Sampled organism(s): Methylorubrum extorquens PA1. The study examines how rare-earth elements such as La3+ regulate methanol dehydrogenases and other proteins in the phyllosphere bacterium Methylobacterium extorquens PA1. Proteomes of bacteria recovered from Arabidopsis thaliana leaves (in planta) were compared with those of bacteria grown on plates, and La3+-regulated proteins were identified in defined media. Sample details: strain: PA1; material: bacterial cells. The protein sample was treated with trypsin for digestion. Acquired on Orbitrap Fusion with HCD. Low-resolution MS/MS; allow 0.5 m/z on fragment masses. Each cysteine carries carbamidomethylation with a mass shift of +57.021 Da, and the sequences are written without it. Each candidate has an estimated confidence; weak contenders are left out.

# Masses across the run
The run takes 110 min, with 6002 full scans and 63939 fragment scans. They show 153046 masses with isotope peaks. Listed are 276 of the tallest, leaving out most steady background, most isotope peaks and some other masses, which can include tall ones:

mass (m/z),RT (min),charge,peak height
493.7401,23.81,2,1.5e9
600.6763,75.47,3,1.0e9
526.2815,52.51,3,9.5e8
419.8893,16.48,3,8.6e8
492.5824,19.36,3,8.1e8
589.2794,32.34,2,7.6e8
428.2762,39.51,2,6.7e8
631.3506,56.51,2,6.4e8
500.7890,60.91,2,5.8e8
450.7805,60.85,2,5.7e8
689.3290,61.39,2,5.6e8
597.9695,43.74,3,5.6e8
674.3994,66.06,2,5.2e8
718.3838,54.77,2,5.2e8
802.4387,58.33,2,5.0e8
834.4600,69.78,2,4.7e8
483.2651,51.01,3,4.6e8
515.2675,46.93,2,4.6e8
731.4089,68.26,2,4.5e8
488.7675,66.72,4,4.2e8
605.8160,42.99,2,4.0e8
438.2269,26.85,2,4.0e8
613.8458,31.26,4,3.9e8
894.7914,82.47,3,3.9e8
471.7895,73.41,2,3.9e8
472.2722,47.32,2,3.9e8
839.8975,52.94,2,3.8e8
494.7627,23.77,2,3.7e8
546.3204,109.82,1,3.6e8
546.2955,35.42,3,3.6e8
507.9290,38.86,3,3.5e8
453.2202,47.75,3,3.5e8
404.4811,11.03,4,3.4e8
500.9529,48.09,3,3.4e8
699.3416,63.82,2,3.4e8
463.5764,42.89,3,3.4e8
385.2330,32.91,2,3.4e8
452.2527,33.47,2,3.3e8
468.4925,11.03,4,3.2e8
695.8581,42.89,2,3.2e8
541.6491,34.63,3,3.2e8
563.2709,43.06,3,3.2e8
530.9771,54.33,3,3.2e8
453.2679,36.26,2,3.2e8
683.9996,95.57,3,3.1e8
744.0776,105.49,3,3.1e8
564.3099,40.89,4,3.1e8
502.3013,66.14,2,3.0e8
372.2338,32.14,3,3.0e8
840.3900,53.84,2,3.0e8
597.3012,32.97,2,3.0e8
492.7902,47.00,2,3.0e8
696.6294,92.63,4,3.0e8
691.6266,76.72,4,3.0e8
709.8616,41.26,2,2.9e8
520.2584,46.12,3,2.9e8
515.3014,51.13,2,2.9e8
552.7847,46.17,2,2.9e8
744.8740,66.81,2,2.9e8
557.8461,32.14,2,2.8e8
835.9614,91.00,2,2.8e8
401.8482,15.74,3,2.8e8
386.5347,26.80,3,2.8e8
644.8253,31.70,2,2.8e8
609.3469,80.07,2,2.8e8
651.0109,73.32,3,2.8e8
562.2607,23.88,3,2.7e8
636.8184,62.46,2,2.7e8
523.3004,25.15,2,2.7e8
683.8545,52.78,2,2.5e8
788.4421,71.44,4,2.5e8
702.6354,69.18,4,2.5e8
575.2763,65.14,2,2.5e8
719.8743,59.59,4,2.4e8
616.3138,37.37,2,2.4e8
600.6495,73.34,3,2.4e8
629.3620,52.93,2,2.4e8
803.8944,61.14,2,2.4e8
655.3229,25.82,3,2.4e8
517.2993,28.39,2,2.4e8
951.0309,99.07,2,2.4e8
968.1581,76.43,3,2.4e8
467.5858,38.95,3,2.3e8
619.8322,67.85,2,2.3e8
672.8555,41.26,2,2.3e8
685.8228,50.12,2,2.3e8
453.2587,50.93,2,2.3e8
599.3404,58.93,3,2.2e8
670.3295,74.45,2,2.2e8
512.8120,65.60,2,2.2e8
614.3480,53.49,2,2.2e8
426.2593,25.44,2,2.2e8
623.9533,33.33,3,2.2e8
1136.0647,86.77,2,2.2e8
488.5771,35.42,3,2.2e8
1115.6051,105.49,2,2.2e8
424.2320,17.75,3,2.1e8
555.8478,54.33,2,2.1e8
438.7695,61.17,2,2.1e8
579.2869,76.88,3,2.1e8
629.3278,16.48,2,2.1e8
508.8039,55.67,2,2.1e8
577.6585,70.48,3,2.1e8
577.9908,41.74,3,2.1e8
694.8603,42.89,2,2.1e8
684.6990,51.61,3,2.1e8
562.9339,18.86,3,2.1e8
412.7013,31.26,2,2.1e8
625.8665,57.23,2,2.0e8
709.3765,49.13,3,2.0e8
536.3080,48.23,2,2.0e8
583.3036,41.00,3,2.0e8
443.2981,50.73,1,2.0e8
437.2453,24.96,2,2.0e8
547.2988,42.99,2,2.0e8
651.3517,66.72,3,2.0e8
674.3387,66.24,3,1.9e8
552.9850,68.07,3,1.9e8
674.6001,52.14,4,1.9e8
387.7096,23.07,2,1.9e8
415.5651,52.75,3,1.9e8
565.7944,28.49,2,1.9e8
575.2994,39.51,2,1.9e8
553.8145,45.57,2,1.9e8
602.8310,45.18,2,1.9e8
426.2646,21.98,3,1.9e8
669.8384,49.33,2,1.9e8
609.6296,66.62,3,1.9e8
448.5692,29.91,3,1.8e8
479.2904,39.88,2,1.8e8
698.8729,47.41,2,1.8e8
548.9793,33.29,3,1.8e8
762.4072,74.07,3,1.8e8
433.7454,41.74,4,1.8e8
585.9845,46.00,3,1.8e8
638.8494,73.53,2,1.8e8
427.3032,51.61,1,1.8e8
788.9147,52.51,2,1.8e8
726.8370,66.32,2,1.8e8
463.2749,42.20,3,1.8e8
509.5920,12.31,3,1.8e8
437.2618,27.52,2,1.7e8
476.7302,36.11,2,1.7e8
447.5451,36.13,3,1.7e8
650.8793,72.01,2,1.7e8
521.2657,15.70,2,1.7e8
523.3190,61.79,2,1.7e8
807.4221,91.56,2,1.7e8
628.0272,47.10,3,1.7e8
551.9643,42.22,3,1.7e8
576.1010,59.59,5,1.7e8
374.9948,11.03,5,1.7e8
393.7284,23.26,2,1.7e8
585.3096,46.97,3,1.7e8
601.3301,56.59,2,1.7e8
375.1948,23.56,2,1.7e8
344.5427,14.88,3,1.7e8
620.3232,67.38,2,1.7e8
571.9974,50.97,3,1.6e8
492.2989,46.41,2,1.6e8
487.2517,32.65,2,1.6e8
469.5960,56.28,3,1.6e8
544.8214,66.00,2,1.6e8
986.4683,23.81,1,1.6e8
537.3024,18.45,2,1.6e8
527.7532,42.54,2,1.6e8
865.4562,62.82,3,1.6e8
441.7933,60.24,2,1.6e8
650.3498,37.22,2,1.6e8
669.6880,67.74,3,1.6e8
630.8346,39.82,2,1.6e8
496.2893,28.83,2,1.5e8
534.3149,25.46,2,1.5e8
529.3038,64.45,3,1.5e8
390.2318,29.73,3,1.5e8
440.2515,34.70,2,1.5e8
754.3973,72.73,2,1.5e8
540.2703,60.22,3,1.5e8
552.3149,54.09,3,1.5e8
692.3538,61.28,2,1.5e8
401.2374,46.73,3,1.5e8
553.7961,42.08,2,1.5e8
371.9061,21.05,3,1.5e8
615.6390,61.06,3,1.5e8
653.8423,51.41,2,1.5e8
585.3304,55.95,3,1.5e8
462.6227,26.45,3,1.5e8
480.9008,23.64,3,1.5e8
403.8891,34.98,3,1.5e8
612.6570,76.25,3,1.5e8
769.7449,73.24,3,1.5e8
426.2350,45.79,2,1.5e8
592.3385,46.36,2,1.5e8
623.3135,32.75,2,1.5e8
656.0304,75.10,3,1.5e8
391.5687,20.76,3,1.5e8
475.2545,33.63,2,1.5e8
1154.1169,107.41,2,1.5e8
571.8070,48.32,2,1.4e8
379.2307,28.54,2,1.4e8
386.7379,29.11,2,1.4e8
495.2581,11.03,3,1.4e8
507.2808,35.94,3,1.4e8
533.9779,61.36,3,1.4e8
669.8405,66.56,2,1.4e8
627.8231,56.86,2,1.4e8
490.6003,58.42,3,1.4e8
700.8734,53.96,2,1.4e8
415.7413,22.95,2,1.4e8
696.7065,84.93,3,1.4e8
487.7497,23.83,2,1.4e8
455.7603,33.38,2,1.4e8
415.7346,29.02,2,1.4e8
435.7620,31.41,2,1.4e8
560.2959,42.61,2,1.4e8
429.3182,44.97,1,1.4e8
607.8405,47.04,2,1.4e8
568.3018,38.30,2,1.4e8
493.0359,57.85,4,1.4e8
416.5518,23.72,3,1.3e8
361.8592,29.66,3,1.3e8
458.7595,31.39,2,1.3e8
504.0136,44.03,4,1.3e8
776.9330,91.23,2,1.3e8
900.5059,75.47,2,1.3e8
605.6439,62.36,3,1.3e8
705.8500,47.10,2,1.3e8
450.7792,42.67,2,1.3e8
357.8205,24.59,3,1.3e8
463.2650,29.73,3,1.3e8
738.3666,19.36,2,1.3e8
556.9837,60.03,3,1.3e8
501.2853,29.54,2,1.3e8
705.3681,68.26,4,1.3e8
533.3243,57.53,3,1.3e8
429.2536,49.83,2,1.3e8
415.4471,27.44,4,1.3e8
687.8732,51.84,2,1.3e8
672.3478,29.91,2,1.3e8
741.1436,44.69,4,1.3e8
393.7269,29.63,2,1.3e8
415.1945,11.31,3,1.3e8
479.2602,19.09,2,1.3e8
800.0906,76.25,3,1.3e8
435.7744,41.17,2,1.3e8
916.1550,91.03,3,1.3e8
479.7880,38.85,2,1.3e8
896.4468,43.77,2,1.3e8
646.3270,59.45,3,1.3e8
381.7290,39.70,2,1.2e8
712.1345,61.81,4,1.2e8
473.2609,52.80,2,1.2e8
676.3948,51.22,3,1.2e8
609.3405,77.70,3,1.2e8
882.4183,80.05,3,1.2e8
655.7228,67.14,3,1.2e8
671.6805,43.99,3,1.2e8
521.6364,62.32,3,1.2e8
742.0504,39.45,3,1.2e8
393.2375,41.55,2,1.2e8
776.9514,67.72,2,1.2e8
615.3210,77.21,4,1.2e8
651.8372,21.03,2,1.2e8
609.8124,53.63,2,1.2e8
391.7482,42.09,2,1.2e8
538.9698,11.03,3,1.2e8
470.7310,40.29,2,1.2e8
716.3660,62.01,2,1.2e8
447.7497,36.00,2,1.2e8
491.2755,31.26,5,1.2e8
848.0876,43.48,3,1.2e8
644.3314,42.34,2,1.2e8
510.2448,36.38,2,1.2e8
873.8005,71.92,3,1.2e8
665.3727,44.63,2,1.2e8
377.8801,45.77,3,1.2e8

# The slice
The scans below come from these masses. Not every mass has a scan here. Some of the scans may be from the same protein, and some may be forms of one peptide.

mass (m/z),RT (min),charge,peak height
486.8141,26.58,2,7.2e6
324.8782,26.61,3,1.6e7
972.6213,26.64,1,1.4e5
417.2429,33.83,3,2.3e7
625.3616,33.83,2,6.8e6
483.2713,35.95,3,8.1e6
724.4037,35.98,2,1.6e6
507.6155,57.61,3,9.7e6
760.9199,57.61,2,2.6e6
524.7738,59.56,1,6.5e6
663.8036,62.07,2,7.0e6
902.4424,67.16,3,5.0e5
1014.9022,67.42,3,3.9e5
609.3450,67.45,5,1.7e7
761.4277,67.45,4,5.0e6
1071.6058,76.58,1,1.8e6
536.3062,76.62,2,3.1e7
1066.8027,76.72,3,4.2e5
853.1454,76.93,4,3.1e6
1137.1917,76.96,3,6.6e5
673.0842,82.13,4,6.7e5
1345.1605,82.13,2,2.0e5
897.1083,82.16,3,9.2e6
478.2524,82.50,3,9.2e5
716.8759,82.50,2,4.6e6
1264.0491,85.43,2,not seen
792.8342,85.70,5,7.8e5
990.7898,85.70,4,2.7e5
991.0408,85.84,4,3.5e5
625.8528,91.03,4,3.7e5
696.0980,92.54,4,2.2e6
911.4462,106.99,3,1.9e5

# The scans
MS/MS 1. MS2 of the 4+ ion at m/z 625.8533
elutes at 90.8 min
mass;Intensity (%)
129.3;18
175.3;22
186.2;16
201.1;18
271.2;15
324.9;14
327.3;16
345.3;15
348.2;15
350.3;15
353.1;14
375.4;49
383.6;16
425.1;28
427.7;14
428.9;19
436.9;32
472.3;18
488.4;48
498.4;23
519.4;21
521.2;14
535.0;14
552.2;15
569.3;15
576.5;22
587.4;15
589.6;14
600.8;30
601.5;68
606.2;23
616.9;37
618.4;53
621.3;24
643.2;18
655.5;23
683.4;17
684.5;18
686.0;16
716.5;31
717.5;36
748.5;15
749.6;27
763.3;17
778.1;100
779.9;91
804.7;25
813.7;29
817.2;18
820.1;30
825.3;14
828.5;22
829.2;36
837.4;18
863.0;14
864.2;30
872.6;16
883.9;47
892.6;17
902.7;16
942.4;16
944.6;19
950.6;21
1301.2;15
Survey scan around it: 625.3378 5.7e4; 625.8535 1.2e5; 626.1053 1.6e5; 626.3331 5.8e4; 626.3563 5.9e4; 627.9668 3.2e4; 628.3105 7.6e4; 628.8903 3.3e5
Proposed peptide: GYKVAVVGATGNVGREILDILAER
Est. probability: 99%
Protein: Aspartate-semialdehyde dehydrogenase (asd, B7KQK4, Methylorubrum extorquens)
Annotated peaks:
- 175.3: y1
- 375.4: y3
- 488.4: y4
- 601.5: y5
- 716.5: y6
- 643.2: y11²⁺
- 749.6: y13²⁺
- 778.1: y14²⁺
- 864.2: y16²⁺
- 892.6: y17²⁺
- 519.4: b5
- 618.4: b6
- 717.5: b7
- 779.9: b16²⁺
- 950.6: b19²⁺
- 828.5: y15²⁺ or b9-NH3

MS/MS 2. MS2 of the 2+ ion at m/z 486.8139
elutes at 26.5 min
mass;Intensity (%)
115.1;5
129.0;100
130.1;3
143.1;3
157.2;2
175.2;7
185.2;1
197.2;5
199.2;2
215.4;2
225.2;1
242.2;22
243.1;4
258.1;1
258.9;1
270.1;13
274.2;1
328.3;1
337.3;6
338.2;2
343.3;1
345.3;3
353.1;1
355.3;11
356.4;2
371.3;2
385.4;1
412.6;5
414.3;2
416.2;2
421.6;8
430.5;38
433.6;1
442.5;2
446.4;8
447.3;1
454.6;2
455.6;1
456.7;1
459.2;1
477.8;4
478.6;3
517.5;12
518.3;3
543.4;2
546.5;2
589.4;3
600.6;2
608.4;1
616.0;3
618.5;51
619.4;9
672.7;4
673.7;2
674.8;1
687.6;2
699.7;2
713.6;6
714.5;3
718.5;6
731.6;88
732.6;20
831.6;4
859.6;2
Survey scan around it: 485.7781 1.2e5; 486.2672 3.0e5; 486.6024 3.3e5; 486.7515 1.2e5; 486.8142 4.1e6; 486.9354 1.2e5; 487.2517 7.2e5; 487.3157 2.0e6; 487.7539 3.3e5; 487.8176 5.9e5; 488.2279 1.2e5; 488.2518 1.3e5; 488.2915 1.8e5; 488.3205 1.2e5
Proposed peptide: IKLTATAVR
Est. probability: 99%
Protein: Aspartate-semialdehyde dehydrogenase (asd, B7KQK4, Methylorubrum extorquens)
Annotated peaks:
- 175.2: y1
- 345.3: y3
- 446.4: y4
- 517.5: y5
- 618.5: y6
- 731.6: y7
- 859.6: y8
- 430.5: y8²⁺
- 242.2: b2
- 355.3: b3
- 157.2: y1-H2O
- 713.6: y7-H2O
- 337.3: b3-H2O
- 356.4: b3 M+1
- 447.3: y4 M+1
- 518.3: y5 M+1
- 619.4: y6 M+1
- 732.6: y7 M+1

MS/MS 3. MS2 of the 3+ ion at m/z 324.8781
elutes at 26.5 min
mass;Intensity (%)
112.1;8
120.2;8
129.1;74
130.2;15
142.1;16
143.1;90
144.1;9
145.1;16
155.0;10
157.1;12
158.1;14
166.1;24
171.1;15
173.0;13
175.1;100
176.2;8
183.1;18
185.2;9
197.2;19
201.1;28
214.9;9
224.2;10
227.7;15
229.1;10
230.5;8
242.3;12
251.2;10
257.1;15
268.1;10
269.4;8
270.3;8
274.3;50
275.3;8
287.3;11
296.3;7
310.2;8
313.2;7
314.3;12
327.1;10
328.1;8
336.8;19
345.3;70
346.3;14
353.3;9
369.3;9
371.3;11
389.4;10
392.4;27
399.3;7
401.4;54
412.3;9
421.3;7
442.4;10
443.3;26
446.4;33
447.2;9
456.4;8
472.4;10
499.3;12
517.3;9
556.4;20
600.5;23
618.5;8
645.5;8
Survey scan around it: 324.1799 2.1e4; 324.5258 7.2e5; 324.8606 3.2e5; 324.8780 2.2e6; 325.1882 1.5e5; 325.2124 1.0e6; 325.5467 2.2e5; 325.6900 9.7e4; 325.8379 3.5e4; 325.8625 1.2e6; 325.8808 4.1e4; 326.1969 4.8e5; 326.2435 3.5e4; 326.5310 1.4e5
The same neutral mass as scan 2, at another charge and at about the same time. Shared peaks include scan 2's b2, y1, y3, y4, y5 and y6.
Proposed peptide: IKLTATAVR
Est. probability: 99%
Protein: Aspartate-semialdehyde dehydrogenase (asd, B7KQK4, Methylorubrum extorquens)
Annotated peaks:
- 175.1: y1
- 274.3: y2
- 345.3: y3
- 446.4: y4
- 517.3: y5
- 618.5: y6
- 242.3: b2
- 456.4: b4
- 157.1: y1-H2O
- 421.3: y8-H2O²⁺
- 447.2: y4 M+1

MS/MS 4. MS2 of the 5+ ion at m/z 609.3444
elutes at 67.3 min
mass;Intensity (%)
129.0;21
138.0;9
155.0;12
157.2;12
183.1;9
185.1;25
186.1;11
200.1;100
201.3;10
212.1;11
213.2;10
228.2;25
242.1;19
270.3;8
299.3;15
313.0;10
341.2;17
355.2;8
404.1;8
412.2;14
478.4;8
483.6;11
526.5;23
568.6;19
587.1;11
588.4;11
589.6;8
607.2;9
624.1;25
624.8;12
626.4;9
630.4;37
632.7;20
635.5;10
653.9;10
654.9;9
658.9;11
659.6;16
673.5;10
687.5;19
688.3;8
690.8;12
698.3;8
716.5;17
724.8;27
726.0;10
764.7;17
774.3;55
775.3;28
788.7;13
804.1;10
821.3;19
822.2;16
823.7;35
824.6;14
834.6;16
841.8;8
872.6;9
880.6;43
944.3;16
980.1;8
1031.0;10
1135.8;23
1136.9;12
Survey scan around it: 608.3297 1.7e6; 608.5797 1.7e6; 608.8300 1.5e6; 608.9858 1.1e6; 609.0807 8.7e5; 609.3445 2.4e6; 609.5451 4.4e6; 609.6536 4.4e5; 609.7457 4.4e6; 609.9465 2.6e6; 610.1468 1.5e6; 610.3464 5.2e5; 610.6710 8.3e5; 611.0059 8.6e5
Proposed peptide: NIIANPNCSTAQLVVALKPLHEAATIKR
Est. probability: 99%
Protein: Aspartate-semialdehyde dehydrogenase (asd, B7KQK4, Methylorubrum extorquens)
Annotated peaks:
- 588.4: y5
- 659.6: y6
- 788.7: y7
- 1135.8: y10
- 568.6: y10²⁺
- 632.7: y11²⁺
- 724.8: y13²⁺
- 774.3: y14²⁺
- 823.7: y15²⁺
- 944.3: y17²⁺
- 980.1: y18²⁺
- 653.9: y18³⁺
- 687.5: y19³⁺
- 716.5: y20³⁺
- 228.2: b2
- 341.2: b3
- 412.2: b4
- 526.5: b5
- 157.2: y1-H2O
- 200.1: a2
- 1136.9: y10 M+1

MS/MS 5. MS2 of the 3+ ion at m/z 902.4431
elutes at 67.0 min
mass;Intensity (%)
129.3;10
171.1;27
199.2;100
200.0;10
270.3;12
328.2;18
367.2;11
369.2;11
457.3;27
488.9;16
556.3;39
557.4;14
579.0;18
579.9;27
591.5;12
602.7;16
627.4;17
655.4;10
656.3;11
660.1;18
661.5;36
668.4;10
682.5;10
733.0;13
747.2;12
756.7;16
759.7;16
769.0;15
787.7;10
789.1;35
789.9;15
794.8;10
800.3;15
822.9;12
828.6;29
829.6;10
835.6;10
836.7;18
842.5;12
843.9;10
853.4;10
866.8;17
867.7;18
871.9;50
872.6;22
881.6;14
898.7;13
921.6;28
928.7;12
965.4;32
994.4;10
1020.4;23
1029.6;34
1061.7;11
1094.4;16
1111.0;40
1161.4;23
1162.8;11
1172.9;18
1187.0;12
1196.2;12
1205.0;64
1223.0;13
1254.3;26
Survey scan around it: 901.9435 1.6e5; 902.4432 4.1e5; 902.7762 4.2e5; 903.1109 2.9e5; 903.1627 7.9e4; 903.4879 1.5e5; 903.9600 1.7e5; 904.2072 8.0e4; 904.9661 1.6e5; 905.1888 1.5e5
Proposed peptide: VVVSTYQSVSGAGKEAM(ox)DELFSQTR
Est. probability: 90%
Protein: Aspartate-semialdehyde dehydrogenase (asd, B7KQK4, Methylorubrum extorquens)
Annotated peaks:
- 800.3: y14²⁺
- 828.6: y15²⁺
- 871.9: y16²⁺
- 921.6: y17²⁺
- 965.4: y18²⁺
- 1111.0: y20²⁺
- 1161.4: y21²⁺
- 1205.0: y22²⁺
- 1254.3: y23²⁺
- 836.7: y23³⁺
- 199.2: b2
- 682.5: b14²⁺
- 747.2: b15²⁺
- 367.2: b4-H2O
- 171.1: a2
- 270.3: a3

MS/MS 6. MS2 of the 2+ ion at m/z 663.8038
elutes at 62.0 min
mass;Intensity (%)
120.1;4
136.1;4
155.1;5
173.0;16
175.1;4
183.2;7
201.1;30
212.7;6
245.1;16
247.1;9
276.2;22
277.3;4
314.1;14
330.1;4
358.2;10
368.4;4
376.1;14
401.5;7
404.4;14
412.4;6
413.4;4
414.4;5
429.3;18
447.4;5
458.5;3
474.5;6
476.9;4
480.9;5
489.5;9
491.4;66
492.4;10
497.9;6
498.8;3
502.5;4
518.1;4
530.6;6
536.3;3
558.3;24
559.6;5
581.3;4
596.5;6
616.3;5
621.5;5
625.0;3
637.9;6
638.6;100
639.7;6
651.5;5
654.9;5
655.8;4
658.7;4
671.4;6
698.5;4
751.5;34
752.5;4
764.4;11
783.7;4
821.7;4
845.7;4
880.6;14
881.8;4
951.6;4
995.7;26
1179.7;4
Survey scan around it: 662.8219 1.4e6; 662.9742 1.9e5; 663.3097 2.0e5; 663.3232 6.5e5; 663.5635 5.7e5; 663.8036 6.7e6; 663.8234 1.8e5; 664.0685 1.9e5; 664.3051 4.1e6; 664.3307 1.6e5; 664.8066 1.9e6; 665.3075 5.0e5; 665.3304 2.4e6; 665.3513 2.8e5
Proposed peptide: EAMDELFSQTR
Est. probability: 99%
Protein: Aspartate-semialdehyde dehydrogenase (asd, B7KQK4, Methylorubrum extorquens)
Annotated peaks:
- 175.1: y1
- 276.2: y2
- 404.4: y3
- 491.4: y4
- 638.6: y5
- 751.5: y6
- 880.6: y7
- 995.7: y8
- 201.1: b2
- 621.5: y5-NH3
- 489.5: y8-H2O²⁺
- 1179.7: y10-H2O
- 183.2: b2-H2O
- 314.1: b3-H2O
- 429.3: b4-H2O
- 558.3: b5-H2O
- 671.4: b6-H2O
- 120.1: imm. F
- 492.4: y4 M+1
- 639.7: y5 M+1
- 752.5: y6 M+1

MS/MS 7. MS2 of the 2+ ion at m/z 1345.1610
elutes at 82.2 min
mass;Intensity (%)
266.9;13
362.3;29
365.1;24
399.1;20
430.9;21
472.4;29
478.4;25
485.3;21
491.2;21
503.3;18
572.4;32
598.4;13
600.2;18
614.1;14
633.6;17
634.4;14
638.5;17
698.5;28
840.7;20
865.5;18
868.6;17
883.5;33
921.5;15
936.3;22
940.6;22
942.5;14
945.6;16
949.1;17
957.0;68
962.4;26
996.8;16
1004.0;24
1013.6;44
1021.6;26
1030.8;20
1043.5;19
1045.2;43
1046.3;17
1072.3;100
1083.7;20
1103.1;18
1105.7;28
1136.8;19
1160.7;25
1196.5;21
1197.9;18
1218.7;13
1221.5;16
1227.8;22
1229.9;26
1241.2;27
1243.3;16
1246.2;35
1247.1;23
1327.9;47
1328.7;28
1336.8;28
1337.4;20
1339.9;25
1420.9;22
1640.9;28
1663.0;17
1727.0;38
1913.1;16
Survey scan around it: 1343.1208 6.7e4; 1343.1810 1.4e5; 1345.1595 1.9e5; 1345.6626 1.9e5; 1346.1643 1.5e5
Compared with scan 5, the neutral mass is about 16.00 Da lighter. Shifted by that mass, divided by the ion's charge: that scan's y18²⁺ to 957.0, y22²⁺ to 1196.5, y23²⁺ to 1246.2.
Proposed peptide: VVVSTYQSVSGAGKEAMDELFSQTR
Est. probability: 90%
Protein: Aspartate-semialdehyde dehydrogenase (asd, B7KQK4, Methylorubrum extorquens)
Annotated peaks:
- 491.2: y4
- 638.5: y5
- 1727.0: y16
- 1913.1: y18
- 957.0: y18²⁺
- 1196.5: y22²⁺
- 1246.2: y23²⁺
- 945.6: b9-H2O
- 1160.7: b12-H2O
- 1218.7: b13-NH3

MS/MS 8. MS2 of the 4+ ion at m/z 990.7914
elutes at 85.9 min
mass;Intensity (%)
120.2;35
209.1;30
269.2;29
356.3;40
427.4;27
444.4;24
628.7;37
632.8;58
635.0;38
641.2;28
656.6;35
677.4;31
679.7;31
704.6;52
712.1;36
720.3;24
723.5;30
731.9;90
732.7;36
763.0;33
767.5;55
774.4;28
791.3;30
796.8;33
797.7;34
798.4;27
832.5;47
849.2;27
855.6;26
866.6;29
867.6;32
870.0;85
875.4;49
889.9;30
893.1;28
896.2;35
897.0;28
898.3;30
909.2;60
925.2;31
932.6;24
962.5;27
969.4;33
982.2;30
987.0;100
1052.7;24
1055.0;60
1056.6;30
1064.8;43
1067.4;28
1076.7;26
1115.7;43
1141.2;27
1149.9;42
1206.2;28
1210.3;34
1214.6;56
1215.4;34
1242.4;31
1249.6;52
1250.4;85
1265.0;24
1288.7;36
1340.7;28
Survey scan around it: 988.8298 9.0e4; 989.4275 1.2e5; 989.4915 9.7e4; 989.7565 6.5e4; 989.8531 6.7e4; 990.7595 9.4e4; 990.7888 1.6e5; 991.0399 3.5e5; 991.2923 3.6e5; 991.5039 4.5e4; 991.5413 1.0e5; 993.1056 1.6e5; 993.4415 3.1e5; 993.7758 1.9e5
Proposed peptide: LTATAVRVPVFIGHAEAVNVEFERPISPEQATEILR
Est. probability: 90%
Protein: Aspartate-semialdehyde dehydrogenase (asd, B7KQK4, Methylorubrum extorquens)
Annotated peaks:
- 1056.6: y9
- 1064.8: y18²⁺
- 1149.9: y20²⁺
- 1214.6: y21²⁺
- 898.3: y24³⁺
- 635.0: b12²⁺
- 731.9: b14²⁺
- 767.5: b15²⁺
- 867.6: b17²⁺
- 870.0: b24³⁺
- 1249.6: y22²⁺ or y34³⁺
- 120.2: imm. F

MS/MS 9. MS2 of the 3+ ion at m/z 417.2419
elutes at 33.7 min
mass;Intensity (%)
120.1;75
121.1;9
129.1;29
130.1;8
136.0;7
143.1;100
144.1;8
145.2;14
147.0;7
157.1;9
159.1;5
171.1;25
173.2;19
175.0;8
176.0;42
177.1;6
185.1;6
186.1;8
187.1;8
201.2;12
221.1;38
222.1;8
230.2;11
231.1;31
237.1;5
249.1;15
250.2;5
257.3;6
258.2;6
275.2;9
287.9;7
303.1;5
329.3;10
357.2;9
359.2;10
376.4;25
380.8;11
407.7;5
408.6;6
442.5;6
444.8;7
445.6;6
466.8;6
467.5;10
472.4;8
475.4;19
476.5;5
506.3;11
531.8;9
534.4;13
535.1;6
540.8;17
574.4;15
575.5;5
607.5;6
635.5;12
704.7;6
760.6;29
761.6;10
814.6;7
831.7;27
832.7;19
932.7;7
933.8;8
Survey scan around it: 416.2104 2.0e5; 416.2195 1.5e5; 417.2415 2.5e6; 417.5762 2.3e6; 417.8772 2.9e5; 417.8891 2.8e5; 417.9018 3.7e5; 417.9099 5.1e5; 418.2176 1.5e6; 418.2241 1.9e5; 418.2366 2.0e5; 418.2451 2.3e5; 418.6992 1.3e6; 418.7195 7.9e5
Proposed peptide: AVFTAGEVVTKK
Est. probability: 99%
Protein: Aspartate-semialdehyde dehydrogenase (asd, B7KQK4, Methylorubrum extorquens)
Annotated peaks:
- 275.2: y2
- 376.4: y3
- 475.4: y4
- 574.4: y5
- 287.9: y5²⁺
- 760.6: y7
- 380.8: y7²⁺
- 831.7: y8
- 932.7: y9
- 466.8: y9²⁺
- 540.8: y10²⁺
- 171.1: b2
- 129.1: y1-H2O
- 257.3: y2-H2O
- 359.2: y3-NH3
- 472.4: b5-H2O
- 143.1: a2
- 120.1: imm. F
- 476.5: y4 M+1
- 575.5: y5 M+1
- 761.6: y7 M+1
- 832.7: y8 M+1

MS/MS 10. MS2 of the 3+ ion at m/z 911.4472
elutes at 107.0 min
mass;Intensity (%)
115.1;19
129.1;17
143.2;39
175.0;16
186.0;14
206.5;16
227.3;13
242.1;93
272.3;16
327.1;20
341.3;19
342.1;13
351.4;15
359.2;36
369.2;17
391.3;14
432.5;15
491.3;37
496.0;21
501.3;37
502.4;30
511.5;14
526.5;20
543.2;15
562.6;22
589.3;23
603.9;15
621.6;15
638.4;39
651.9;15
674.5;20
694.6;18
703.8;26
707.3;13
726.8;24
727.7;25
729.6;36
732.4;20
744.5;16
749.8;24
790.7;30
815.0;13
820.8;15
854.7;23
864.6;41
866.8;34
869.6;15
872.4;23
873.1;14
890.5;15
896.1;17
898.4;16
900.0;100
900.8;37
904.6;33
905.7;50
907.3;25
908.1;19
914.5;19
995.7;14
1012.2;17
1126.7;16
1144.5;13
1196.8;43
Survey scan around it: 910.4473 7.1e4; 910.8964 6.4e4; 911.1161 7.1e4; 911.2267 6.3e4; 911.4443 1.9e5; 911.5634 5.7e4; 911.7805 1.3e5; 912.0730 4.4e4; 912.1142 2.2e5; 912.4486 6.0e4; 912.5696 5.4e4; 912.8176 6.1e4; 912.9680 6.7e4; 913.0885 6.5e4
Relative to scan 7, the neutral mass is about 43.01 Da heavier. The peaks in common include that scan's y4, y5 and y22²⁺.
Proposed peptide: (carb)-VVVSTYQSVSGAGKEAMDELFSQTR
Est. probability: 90%
Protein: Aspartate-semialdehyde dehydrogenase (asd, B7KQK4, Methylorubrum extorquens)
Annotated peaks:
- 175.0: y1
- 491.3: y4
- 638.4: y5
- 1126.7: y9
- 1196.8: y22²⁺
- 143.2: b1
- 242.1: b2
- 341.3: b3
- 703.8: b14²⁺
- 869.6: b17²⁺
- 904.6: y17-H2O²⁺
- 674.5: b6-H2O
- 115.1: a1
- 501.3: a5
- 905.7: parent-H2O³⁺

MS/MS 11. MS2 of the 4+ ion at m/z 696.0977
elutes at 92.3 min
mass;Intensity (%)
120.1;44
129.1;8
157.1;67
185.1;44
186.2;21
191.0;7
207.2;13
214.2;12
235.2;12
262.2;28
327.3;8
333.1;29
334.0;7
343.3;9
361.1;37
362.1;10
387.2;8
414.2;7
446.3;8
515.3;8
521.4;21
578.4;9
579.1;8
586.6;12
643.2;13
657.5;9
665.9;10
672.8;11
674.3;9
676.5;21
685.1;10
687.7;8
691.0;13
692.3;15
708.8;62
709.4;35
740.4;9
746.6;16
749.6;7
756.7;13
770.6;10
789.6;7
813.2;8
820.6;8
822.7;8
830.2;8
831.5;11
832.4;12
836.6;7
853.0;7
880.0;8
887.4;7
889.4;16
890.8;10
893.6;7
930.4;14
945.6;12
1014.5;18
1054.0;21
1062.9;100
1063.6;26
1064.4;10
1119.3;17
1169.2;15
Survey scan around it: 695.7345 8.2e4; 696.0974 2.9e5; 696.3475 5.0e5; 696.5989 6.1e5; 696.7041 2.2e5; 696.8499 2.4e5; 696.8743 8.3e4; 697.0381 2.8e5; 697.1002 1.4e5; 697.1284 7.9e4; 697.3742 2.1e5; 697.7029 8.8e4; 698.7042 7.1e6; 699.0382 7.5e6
Proposed peptide: IAFNVIPHIDVFMEDGYTKEEWK
Est. probability: 85%
Protein: Aspartate-semialdehyde dehydrogenase (asd, B7KQK4, Methylorubrum extorquens)
Annotated peaks:
- 333.1: y2
- 820.6: y6
- 578.4: y9²⁺
- 831.5: y13²⁺
- 945.6: y15²⁺
- 676.5: y16³⁺
- 1062.9: y17²⁺
- 1119.3: y18²⁺
- 746.6: y18³⁺
- 185.1: b2
- 446.3: b4
- 749.6: b13²⁺
- 129.1: y1-H2O
- 880.0: y14-H2O²⁺
- 157.1: a2
- 740.4: b13-H2O²⁺ or y18-H2O³⁺
- 120.1: imm. F

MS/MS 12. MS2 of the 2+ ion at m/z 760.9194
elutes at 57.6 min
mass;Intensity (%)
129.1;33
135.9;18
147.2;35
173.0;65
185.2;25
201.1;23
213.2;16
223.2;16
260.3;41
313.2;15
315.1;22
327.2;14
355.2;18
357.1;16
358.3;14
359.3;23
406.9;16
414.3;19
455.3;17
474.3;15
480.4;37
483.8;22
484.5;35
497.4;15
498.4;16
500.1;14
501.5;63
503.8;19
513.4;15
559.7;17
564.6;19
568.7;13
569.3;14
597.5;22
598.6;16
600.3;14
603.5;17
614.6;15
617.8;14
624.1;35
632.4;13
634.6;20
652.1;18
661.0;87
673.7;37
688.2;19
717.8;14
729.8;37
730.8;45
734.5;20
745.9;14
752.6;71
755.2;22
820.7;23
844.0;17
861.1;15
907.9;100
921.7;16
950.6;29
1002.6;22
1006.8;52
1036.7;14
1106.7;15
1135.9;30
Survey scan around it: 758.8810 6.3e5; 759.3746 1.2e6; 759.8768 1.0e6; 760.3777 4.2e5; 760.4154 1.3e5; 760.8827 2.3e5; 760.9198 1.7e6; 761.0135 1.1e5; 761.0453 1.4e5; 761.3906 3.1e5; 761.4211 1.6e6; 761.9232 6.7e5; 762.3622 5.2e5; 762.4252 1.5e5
Proposed peptide: SLGQEVSFGDKILK
Est. probability: 99%
Protein: Aspartate-semialdehyde dehydrogenase (asd, B7KQK4, Methylorubrum extorquens)
Annotated peaks:
- 147.2: y1
- 260.3: y2
- 501.5: y4
- 673.7: y6
- 820.7: y7
- 907.9: y8
- 1006.8: y9
- 1135.9: y10
- 568.7: y10²⁺
- 632.4: y11²⁺
- 661.0: y12²⁺
- 717.8: y13²⁺
- 201.1: b2
- 614.6: b6
- 688.2: b13²⁺
- 129.1: y1-H2O
- 497.4: b5-H2O
- 498.4: b5-NH3
- 597.5: b6-NH3
- 1002.6: b10-H2O

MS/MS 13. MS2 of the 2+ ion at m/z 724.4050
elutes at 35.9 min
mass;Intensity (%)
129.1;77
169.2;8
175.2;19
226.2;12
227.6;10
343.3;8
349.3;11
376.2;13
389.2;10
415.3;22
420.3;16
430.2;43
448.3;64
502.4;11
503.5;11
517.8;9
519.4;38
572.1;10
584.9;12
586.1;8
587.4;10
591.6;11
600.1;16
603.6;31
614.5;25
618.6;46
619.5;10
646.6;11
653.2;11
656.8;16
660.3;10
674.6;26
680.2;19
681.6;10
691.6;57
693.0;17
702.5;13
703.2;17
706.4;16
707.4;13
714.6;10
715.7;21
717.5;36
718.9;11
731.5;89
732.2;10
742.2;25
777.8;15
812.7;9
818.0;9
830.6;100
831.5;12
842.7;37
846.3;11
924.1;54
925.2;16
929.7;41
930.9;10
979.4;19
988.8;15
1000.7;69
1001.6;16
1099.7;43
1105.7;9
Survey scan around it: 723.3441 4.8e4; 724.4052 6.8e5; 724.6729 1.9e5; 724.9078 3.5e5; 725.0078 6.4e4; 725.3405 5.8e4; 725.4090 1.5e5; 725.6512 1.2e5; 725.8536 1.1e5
Compared with scan 1, the neutral mass is about 1052.59 Da lighter. Shared peaks include scan 1's b5, b6, b7 and y1.
Proposed peptide: GYKVAVVGATGNVGR
Est. probability: 99%
Protein: Aspartate-semialdehyde dehydrogenase (asd, B7KQK4, Methylorubrum extorquens)
Annotated peaks:
- 175.2: y1
- 603.6: y6
- 674.6: y7
- 731.5: y8
- 830.6: y9
- 929.7: y10
- 1000.7: y11
- 1099.7: y12
- 614.5: y13²⁺
- 349.3: b3
- 448.3: b4
- 519.4: b5
- 618.6: b6
- 717.5: b7
- 420.3: a4
- 502.4: y5 or b5-NH3
- 715.7: parent-H2O²⁺
- 619.5: b6 M+1
- 831.5: y9 M+1
- 1001.6: y11 M+1

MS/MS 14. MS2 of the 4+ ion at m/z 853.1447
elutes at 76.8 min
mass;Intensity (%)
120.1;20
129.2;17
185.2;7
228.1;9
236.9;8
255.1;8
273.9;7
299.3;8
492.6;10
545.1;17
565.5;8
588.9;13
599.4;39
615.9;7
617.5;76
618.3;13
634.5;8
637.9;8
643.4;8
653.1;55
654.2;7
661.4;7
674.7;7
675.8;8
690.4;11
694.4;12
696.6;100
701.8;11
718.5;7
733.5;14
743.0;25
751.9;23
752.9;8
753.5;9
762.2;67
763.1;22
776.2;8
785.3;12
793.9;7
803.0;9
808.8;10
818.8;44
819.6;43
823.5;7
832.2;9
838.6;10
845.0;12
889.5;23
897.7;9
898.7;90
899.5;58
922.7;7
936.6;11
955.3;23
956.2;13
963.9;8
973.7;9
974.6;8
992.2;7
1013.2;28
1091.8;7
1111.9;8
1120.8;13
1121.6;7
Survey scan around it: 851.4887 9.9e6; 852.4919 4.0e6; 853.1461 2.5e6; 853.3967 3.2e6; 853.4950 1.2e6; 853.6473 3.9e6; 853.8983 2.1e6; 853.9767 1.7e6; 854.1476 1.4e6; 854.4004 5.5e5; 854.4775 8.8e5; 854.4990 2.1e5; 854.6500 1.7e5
Proposed peptide: VKTLDTYDFSDTDICLMSAGGETSKEWSPR
Est. probability: 99%
Protein: Aspartate-semialdehyde dehydrogenase (asd, B7KQK4, Methylorubrum extorquens)
Annotated peaks:
- 545.1: y4
- 889.5: y7
- 588.9: y10²⁺
- 617.5: y11²⁺
- 653.1: y12²⁺
- 696.6: y13²⁺
- 762.2: y14²⁺
- 818.8: y15²⁺
- 898.7: y16²⁺
- 599.4: y16³⁺
- 955.3: y17²⁺
- 1120.8: y20²⁺
- 228.1: b2
- 936.6: b8
- 643.4: b11²⁺
- 255.1: y2-NH3
- 120.1: imm. F

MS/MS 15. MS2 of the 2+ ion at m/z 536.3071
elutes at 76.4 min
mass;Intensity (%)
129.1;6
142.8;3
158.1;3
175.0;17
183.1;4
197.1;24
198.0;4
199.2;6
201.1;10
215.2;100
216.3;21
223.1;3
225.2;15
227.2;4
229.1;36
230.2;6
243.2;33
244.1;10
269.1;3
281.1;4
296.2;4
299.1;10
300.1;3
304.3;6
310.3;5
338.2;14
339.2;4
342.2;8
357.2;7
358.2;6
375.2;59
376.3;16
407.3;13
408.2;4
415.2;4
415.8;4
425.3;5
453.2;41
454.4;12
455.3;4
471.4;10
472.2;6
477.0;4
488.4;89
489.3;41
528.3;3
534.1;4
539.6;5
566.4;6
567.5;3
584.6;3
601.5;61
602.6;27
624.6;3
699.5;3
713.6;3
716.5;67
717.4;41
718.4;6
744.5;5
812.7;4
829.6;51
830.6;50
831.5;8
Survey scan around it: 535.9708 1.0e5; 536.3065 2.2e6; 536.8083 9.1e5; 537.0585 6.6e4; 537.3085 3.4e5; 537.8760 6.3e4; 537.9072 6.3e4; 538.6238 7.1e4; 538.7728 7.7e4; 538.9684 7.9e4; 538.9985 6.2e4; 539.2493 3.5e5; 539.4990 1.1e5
Compared with scan 1, the neutral mass is about 1428.78 Da lighter. Shared peaks include that scan's y3, y4, y5 and y6.
Proposed peptide: EILDILAER
Est. probability: 99%
Protein: Aspartate-semialdehyde dehydrogenase (asd, B7KQK4, Methylorubrum extorquens)
Annotated peaks:
- 304.3: y2
- 375.2: y3
- 488.4: y4
- 601.5: y5
- 716.5: y6
- 829.6: y7
- 243.2: b2
- 471.4: b4
- 357.2: y3-H2O
- 699.5: y6-NH3
- 225.2: b2-H2O
- 338.2: b3-H2O
- 566.4: b5-H2O
- 215.2: a2
- 376.3: y3 M+1
- 602.6: y5 M+1

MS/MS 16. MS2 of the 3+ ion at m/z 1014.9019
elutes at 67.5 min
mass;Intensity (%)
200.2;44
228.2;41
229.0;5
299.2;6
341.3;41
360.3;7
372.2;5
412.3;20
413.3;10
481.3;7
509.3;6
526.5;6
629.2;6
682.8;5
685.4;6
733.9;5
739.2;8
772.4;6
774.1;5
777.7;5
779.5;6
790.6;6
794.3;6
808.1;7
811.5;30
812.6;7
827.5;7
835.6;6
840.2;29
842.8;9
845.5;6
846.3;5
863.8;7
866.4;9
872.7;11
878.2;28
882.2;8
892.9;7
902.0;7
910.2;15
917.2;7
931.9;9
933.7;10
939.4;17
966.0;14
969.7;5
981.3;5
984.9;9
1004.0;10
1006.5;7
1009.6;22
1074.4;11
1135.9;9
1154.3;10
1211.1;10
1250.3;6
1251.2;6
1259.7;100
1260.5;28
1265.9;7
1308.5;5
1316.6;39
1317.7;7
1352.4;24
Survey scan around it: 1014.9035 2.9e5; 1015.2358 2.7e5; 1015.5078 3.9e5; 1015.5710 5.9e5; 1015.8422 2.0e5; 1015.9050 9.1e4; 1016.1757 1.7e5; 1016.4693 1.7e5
The same neutral mass as scan 4, in a different charge state and at about the same time. The peaks in common include scan 4's b2, b3, b4, b5, y10 and y14²⁺.
Proposed peptide: NIIANPNCSTAQLVVALKPLHEAATIKR
Est. probability: 90%
Protein: Aspartate-semialdehyde dehydrogenase (asd, B7KQK4, Methylorubrum extorquens)
Annotated peaks:
- 1135.9: y10
- 774.1: y14²⁺
- 1211.1: y22²⁺
- 1259.7: y23²⁺
- 840.2: y23³⁺
- 1316.6: y24²⁺
- 878.2: y24³⁺
- 939.4: y26³⁺
- 228.2: b2
- 341.3: b3
- 412.3: b4
- 526.5: b5
- 1250.3: y23-H2O²⁺
- 509.3: b5-NH3
- 200.2: a2

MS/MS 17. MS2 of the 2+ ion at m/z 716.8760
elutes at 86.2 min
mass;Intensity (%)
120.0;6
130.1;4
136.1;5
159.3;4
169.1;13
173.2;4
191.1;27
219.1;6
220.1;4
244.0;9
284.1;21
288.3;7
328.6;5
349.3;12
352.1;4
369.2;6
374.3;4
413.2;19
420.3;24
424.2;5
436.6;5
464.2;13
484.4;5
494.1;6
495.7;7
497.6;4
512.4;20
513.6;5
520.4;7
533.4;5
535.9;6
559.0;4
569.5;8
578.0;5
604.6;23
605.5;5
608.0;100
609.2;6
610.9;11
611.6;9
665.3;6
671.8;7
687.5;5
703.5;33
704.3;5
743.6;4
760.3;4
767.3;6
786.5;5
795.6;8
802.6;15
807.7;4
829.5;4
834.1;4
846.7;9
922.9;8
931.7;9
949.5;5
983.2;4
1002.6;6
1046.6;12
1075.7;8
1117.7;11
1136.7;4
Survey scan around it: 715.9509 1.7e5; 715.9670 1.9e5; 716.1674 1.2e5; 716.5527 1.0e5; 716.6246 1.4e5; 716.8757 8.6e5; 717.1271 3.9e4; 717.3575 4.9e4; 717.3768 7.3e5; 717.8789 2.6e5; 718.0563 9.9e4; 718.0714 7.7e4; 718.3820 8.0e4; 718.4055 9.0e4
Proposed peptide: AFPADEVVALASSR
Est. probability: 99%
Protein: Aspartate-semialdehyde dehydrogenase (asd, B7KQK4, Methylorubrum extorquens)
Annotated peaks:
- 349.3: y3
- 420.3: y4
- 533.4: y5
- 604.6: y6
- 703.5: y7
- 802.6: y8
- 931.7: y9
- 1046.6: y10
- 1117.7: y11
- 608.0: y12²⁺
- 219.1: b2
- 829.5: b8
- 484.4: b5-H2O
- 191.1: a2
- 288.3: a3
- 605.5: y6 M+1
- 704.3: y7 M+1

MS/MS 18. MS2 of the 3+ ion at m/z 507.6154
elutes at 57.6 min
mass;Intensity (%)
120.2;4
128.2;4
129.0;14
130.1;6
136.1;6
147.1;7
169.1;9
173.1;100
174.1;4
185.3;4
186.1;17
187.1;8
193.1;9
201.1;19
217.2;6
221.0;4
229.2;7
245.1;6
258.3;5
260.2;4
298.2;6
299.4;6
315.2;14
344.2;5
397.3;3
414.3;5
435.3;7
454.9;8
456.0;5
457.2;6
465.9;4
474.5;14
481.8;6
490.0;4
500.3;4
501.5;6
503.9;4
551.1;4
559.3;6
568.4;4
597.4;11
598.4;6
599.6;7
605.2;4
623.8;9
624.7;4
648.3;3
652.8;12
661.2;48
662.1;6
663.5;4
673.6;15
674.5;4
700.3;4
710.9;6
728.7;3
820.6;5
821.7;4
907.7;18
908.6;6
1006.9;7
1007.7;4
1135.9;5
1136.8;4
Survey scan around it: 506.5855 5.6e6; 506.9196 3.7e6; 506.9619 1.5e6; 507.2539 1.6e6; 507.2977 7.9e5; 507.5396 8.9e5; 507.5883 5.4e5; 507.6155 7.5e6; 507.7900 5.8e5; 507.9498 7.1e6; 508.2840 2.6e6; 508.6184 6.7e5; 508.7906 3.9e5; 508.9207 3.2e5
The same neutral mass as scan 12, in a different charge state and at about the same time. Shared peaks include that scan's y4, y6, y7, y8, y9, y10, y10²⁺ and y12²⁺.
Proposed peptide: SLGQEVSFGDKILK
Est. probability: 99%
Protein: Aspartate-semialdehyde dehydrogenase (asd, B7KQK4, Methylorubrum extorquens)
Annotated peaks:
- 147.1: y1
- 260.2: y2
- 501.5: y4
- 673.6: y6
- 820.6: y7
- 907.7: y8
- 1006.9: y9
- 503.9: y9²⁺
- 1135.9: y10
- 568.4: y10²⁺
- 661.2: y12²⁺
- 201.1: b2
- 258.3: b3
- 623.8: y11-H2O²⁺
- 597.4: b6-NH3
- 173.1: a2
- 120.2: imm. F
- 674.5: y6 M+1
- 908.6: y8 M+1
- 1007.7: y9 M+1
- 1136.8: y10 M+1

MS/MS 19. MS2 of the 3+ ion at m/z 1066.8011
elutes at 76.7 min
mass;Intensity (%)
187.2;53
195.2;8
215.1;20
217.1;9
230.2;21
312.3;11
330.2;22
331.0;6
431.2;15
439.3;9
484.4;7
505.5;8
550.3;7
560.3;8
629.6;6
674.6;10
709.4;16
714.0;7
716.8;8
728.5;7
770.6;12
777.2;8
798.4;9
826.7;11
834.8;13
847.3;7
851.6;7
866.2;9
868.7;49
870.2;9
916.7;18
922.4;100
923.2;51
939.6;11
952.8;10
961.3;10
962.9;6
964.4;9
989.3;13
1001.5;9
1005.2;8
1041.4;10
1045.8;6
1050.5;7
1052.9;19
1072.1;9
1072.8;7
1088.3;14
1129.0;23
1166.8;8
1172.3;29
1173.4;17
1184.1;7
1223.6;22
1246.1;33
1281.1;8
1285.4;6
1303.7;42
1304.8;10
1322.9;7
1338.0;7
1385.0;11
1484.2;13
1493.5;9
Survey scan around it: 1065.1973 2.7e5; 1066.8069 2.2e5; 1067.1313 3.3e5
Proposed peptide: TLDTYDFSDTDICLM(ox)SAGGETSKEWSPR
Est. probability: 90%
Protein: Aspartate-semialdehyde dehydrogenase (asd, B7KQK4, Methylorubrum extorquens)
Annotated peaks:
- 560.3: y9²⁺
- 826.7: y15²⁺
- 962.9: y17²⁺
- 1172.3: y21²⁺
- 1385.0: y24²⁺
- 215.1: b2
- 330.2: b3
- 431.2: b4
- 709.4: b6
- 312.3: b3-H2O
- 187.2: a2

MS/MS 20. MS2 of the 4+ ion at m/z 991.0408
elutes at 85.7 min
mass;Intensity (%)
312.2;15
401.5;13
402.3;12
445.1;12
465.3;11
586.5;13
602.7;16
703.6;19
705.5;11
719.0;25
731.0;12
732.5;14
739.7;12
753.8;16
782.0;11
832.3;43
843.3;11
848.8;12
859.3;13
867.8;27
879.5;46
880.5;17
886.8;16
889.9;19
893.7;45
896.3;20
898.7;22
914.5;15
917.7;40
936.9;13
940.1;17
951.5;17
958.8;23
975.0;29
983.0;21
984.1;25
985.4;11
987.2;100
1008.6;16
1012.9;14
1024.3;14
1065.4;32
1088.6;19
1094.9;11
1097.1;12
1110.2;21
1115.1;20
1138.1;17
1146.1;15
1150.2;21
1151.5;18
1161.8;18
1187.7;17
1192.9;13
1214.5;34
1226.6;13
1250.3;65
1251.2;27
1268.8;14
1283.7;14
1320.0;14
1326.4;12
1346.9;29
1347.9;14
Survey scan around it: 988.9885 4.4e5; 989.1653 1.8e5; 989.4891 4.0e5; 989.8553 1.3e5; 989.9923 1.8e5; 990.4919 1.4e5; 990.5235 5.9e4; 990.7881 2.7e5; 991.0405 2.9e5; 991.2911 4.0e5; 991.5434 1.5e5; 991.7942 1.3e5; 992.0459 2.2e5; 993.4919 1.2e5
Compared with scan 8, this peptide measures about 1.00 Da heavier. The peaks in common include that scan's y20²⁺, y21²⁺ and y24³⁺.
Proposed peptide: LTATAVRVPVFIGHAEAVN(deam)VEFERPISPEQATEILR
Est. probability: 65%
Protein: Aspartate-semialdehyde dehydrogenase (asd, B7KQK4, Methylorubrum extorquens), if the peptide is right
Annotated peaks:
- 401.5: y3
- 893.7: y15²⁺
- 1065.4: y18²⁺
- 1115.1: y19²⁺
- 1150.2: y20²⁺
- 1214.5: y21²⁺
- 1250.3: y22²⁺
- 879.5: y23³⁺
- 898.7: y24³⁺
- 985.4: y26³⁺
- 1008.6: b10
- 1268.8: b12
- 832.3: b16²⁺
- 975.0: b19²⁺
- 1024.3: b20²⁺
- 1088.6: b21²⁺
- 1226.6: b23²⁺

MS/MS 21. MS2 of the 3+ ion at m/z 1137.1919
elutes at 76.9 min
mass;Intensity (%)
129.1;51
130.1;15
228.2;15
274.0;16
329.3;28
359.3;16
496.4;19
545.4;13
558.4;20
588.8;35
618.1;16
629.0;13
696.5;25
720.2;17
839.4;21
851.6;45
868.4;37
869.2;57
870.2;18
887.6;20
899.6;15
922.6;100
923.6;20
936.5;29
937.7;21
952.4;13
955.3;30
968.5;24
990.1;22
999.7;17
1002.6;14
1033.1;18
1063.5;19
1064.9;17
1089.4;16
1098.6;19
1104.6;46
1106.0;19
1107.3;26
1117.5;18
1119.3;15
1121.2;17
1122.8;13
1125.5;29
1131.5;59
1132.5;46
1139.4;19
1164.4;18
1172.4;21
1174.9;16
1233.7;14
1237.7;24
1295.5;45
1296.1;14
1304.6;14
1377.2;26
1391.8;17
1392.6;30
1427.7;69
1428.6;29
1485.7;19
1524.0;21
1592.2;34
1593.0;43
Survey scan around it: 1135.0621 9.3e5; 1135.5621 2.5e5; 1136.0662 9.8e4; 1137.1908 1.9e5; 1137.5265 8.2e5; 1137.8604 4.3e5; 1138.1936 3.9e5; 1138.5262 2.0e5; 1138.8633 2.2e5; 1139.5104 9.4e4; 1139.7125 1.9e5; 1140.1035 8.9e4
Same neutral mass as scan 14, at another charge and at about the same time. The peaks in common include that scan's b2, b8, y4, y10²⁺, y13²⁺ and y17²⁺.
Proposed peptide: VKTLDTYDFSDTDICLMSAGGETSKEWSPR
Est. probability: 99%
Protein: Aspartate-semialdehyde dehydrogenase (asd, B7KQK4, Methylorubrum extorquens)
Annotated peaks:
- 359.3: y3
- 545.4: y4
- 588.8: y10²⁺
- 1233.7: y11
- 1391.8: y13
- 696.5: y13²⁺
- 955.3: y17²⁺
- 1164.4: y21²⁺
- 1237.7: y22²⁺
- 1295.5: y23²⁺
- 1592.2: y28²⁺
- 1104.6: y29³⁺
- 228.2: b2
- 329.3: b3
- 936.5: b8
- 1089.4: b19²⁺
- 1117.5: b20²⁺
- 1304.6: y12 or b24²⁺
- 1131.5: parent-H2O³⁺

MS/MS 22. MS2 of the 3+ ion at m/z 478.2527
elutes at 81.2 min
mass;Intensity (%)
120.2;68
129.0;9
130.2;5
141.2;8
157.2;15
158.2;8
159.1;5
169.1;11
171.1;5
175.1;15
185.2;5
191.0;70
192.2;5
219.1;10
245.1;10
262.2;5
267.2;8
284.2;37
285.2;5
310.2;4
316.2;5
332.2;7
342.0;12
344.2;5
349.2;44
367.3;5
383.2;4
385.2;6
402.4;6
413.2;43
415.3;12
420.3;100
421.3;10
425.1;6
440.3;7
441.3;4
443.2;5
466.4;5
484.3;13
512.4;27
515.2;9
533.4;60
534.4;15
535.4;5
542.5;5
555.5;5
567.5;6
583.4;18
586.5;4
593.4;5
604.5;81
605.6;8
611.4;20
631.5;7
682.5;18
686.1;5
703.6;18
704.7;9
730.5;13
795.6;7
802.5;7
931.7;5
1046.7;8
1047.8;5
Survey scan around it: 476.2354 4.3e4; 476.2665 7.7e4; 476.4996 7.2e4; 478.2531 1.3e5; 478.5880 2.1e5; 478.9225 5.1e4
Same neutral mass as scan 17, in a different charge state, but 5 min earlier. The peaks in common include scan 17's y3, y4, y5, y6, y7, y8, y9 and y10.
Proposed peptide: AFPADEVVALASSR
Est. probability: 99%
Protein: Aspartate-semialdehyde dehydrogenase (asd, B7KQK4, Methylorubrum extorquens)
Annotated peaks:
- 175.1: y1
- 262.2: y2
- 349.2: y3
- 420.3: y4
- 533.4: y5
- 267.2: y5²⁺
- 604.5: y6
- 703.6: y7
- 802.5: y8
- 931.7: y9
- 466.4: y9²⁺
- 1046.7: y10
- 219.1: b2
- 316.2: b3
- 631.5: b6
- 730.5: b7
- 415.3: b8²⁺
- 157.2: y1-H2O
- 245.1: y2-NH3
- 332.2: y3-NH3
- 484.3: b5-H2O
- 191.0: a2
- 120.2: imm. F
- 421.3: y4 M+1
- 534.4: y5 M+1
- 605.6: y6 M+1
- 704.7: y7 M+1
- 1047.8: y10 M+1

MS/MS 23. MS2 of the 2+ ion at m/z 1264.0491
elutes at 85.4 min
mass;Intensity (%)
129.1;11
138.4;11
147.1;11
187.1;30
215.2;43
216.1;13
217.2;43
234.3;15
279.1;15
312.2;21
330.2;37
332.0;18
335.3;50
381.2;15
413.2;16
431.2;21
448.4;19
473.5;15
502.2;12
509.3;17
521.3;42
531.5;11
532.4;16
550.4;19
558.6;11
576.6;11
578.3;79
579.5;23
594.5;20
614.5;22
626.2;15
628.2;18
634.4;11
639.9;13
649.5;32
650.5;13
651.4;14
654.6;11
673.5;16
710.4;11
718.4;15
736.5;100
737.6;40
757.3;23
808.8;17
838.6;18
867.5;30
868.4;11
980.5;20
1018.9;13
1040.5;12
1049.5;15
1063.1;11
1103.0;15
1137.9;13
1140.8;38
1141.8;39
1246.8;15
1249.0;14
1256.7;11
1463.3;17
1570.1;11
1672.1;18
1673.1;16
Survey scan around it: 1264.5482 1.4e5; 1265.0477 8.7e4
Relative to scan 19, this peptide measures about 671.30 Da lighter. Recurring here: that scan's b2, b3 and b4.
Proposed peptide: TLDTYDFSDTDICLMSAGGETSK
Est. probability: 99%
Protein: Aspartate-semialdehyde dehydrogenase (asd, B7KQK4, Methylorubrum extorquens)
Annotated peaks:
- 147.1: y1
- 234.3: y2
- 335.3: y3
- 521.3: y5
- 578.3: y6
- 649.5: y7
- 736.5: y8
- 867.5: y9
- 980.5: y10
- 1140.8: y11
- 215.2: b2
- 330.2: b3
- 431.2: b4
- 594.5: b5
- 129.1: y1-H2O
- 217.2: y2-NH3
- 718.4: y8-H2O
- 312.2: b3-H2O
- 413.2: b4-H2O
- 838.6: b7-H2O
- 1040.5: b9-H2O
- 1256.7: b11-H2O
- 187.1: a2
- 579.5: y6 M+1
- 650.5: y7 M+1
- 737.6: y8 M+1
- 868.4: y9 M+1

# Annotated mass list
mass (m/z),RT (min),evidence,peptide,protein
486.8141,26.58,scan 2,IKLTATAVR,asd
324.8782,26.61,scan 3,IKLTATAVR,asd
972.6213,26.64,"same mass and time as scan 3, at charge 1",IKLTATAVR,asd
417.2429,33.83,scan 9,AVFTAGEVVTKK,asd
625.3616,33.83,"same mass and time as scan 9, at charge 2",AVFTAGEVVTKK,asd
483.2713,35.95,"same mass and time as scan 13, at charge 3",GYKVAVVGATGNVGR,asd
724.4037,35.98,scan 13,GYKVAVVGATGNVGR,asd
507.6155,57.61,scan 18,SLGQEVSFGDKILK,asd
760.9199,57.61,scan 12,SLGQEVSFGDKILK,asd
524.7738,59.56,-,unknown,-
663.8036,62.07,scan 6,EAMDELFSQTR,asd
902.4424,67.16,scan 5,VVVSTYQSVSGAGKEAM(ox)DELFSQTR,asd
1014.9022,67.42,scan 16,NIIANPNCSTAQLVVALKPLHEAATIKR,asd
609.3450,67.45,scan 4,NIIANPNCSTAQLVVALKPLHEAATIKR,asd
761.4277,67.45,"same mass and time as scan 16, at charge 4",NIIANPNCSTAQLVVALKPLHEAATIKR,asd
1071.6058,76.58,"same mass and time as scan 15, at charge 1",EILDILAER,asd
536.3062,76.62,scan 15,EILDILAER,asd
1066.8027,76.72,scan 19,TLDTYDFSDTDICLM(ox)SAGGETSKEWSPR,asd
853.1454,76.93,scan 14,VKTLDTYDFSDTDICLMSAGGETSKEWSPR,asd
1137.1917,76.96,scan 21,VKTLDTYDFSDTDICLMSAGGETSKEWSPR,asd
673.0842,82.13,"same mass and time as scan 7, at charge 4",VVVSTYQSVSGAGKEAMDELFSQTR,asd
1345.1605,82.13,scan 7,VVVSTYQSVSGAGKEAMDELFSQTR,asd
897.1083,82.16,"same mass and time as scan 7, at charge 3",VVVSTYQSVSGAGKEAMDELFSQTR,asd
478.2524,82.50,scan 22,AFPADEVVALASSR,asd
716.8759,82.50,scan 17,AFPADEVVALASSR,asd
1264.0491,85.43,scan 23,TLDTYDFSDTDICLMSAGGETSK,asd
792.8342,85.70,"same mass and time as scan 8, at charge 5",LTATAVRVPVFIGHAEAVNVEFERPISPEQATEILR,asd
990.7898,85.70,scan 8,LTATAVRVPVFIGHAEAVNVEFERPISPEQATEILR,asd
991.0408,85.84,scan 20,LTATAVRVPVFIGHAEAVN(deam)VEFERPISPEQATEILR (uncertain),"asd, if the peptide is right"
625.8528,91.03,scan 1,GYKVAVVGATGNVGREILDILAER,asd
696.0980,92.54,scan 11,IAFNVIPHIDVFMEDGYTKEEWK,asd
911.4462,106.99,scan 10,(carb)-VVVSTYQSVSGAGKEAMDELFSQTR,asd

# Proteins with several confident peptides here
- Scans 1, 2, 3, 4, 5, 6, 7, 8, 9, 10, 11, 12, 13, 14, 15, 16, 17, 18, 19, 21, 22 and 23: 15 peptides of Aspartate-semialdehyde dehydrogenase (asd, B7KQK4, Methylorubrum extorquens). These scans cover residues 2-83, 123-187, 192-214 and 227-264 of its 344 residues. Scan 20 may belong here too.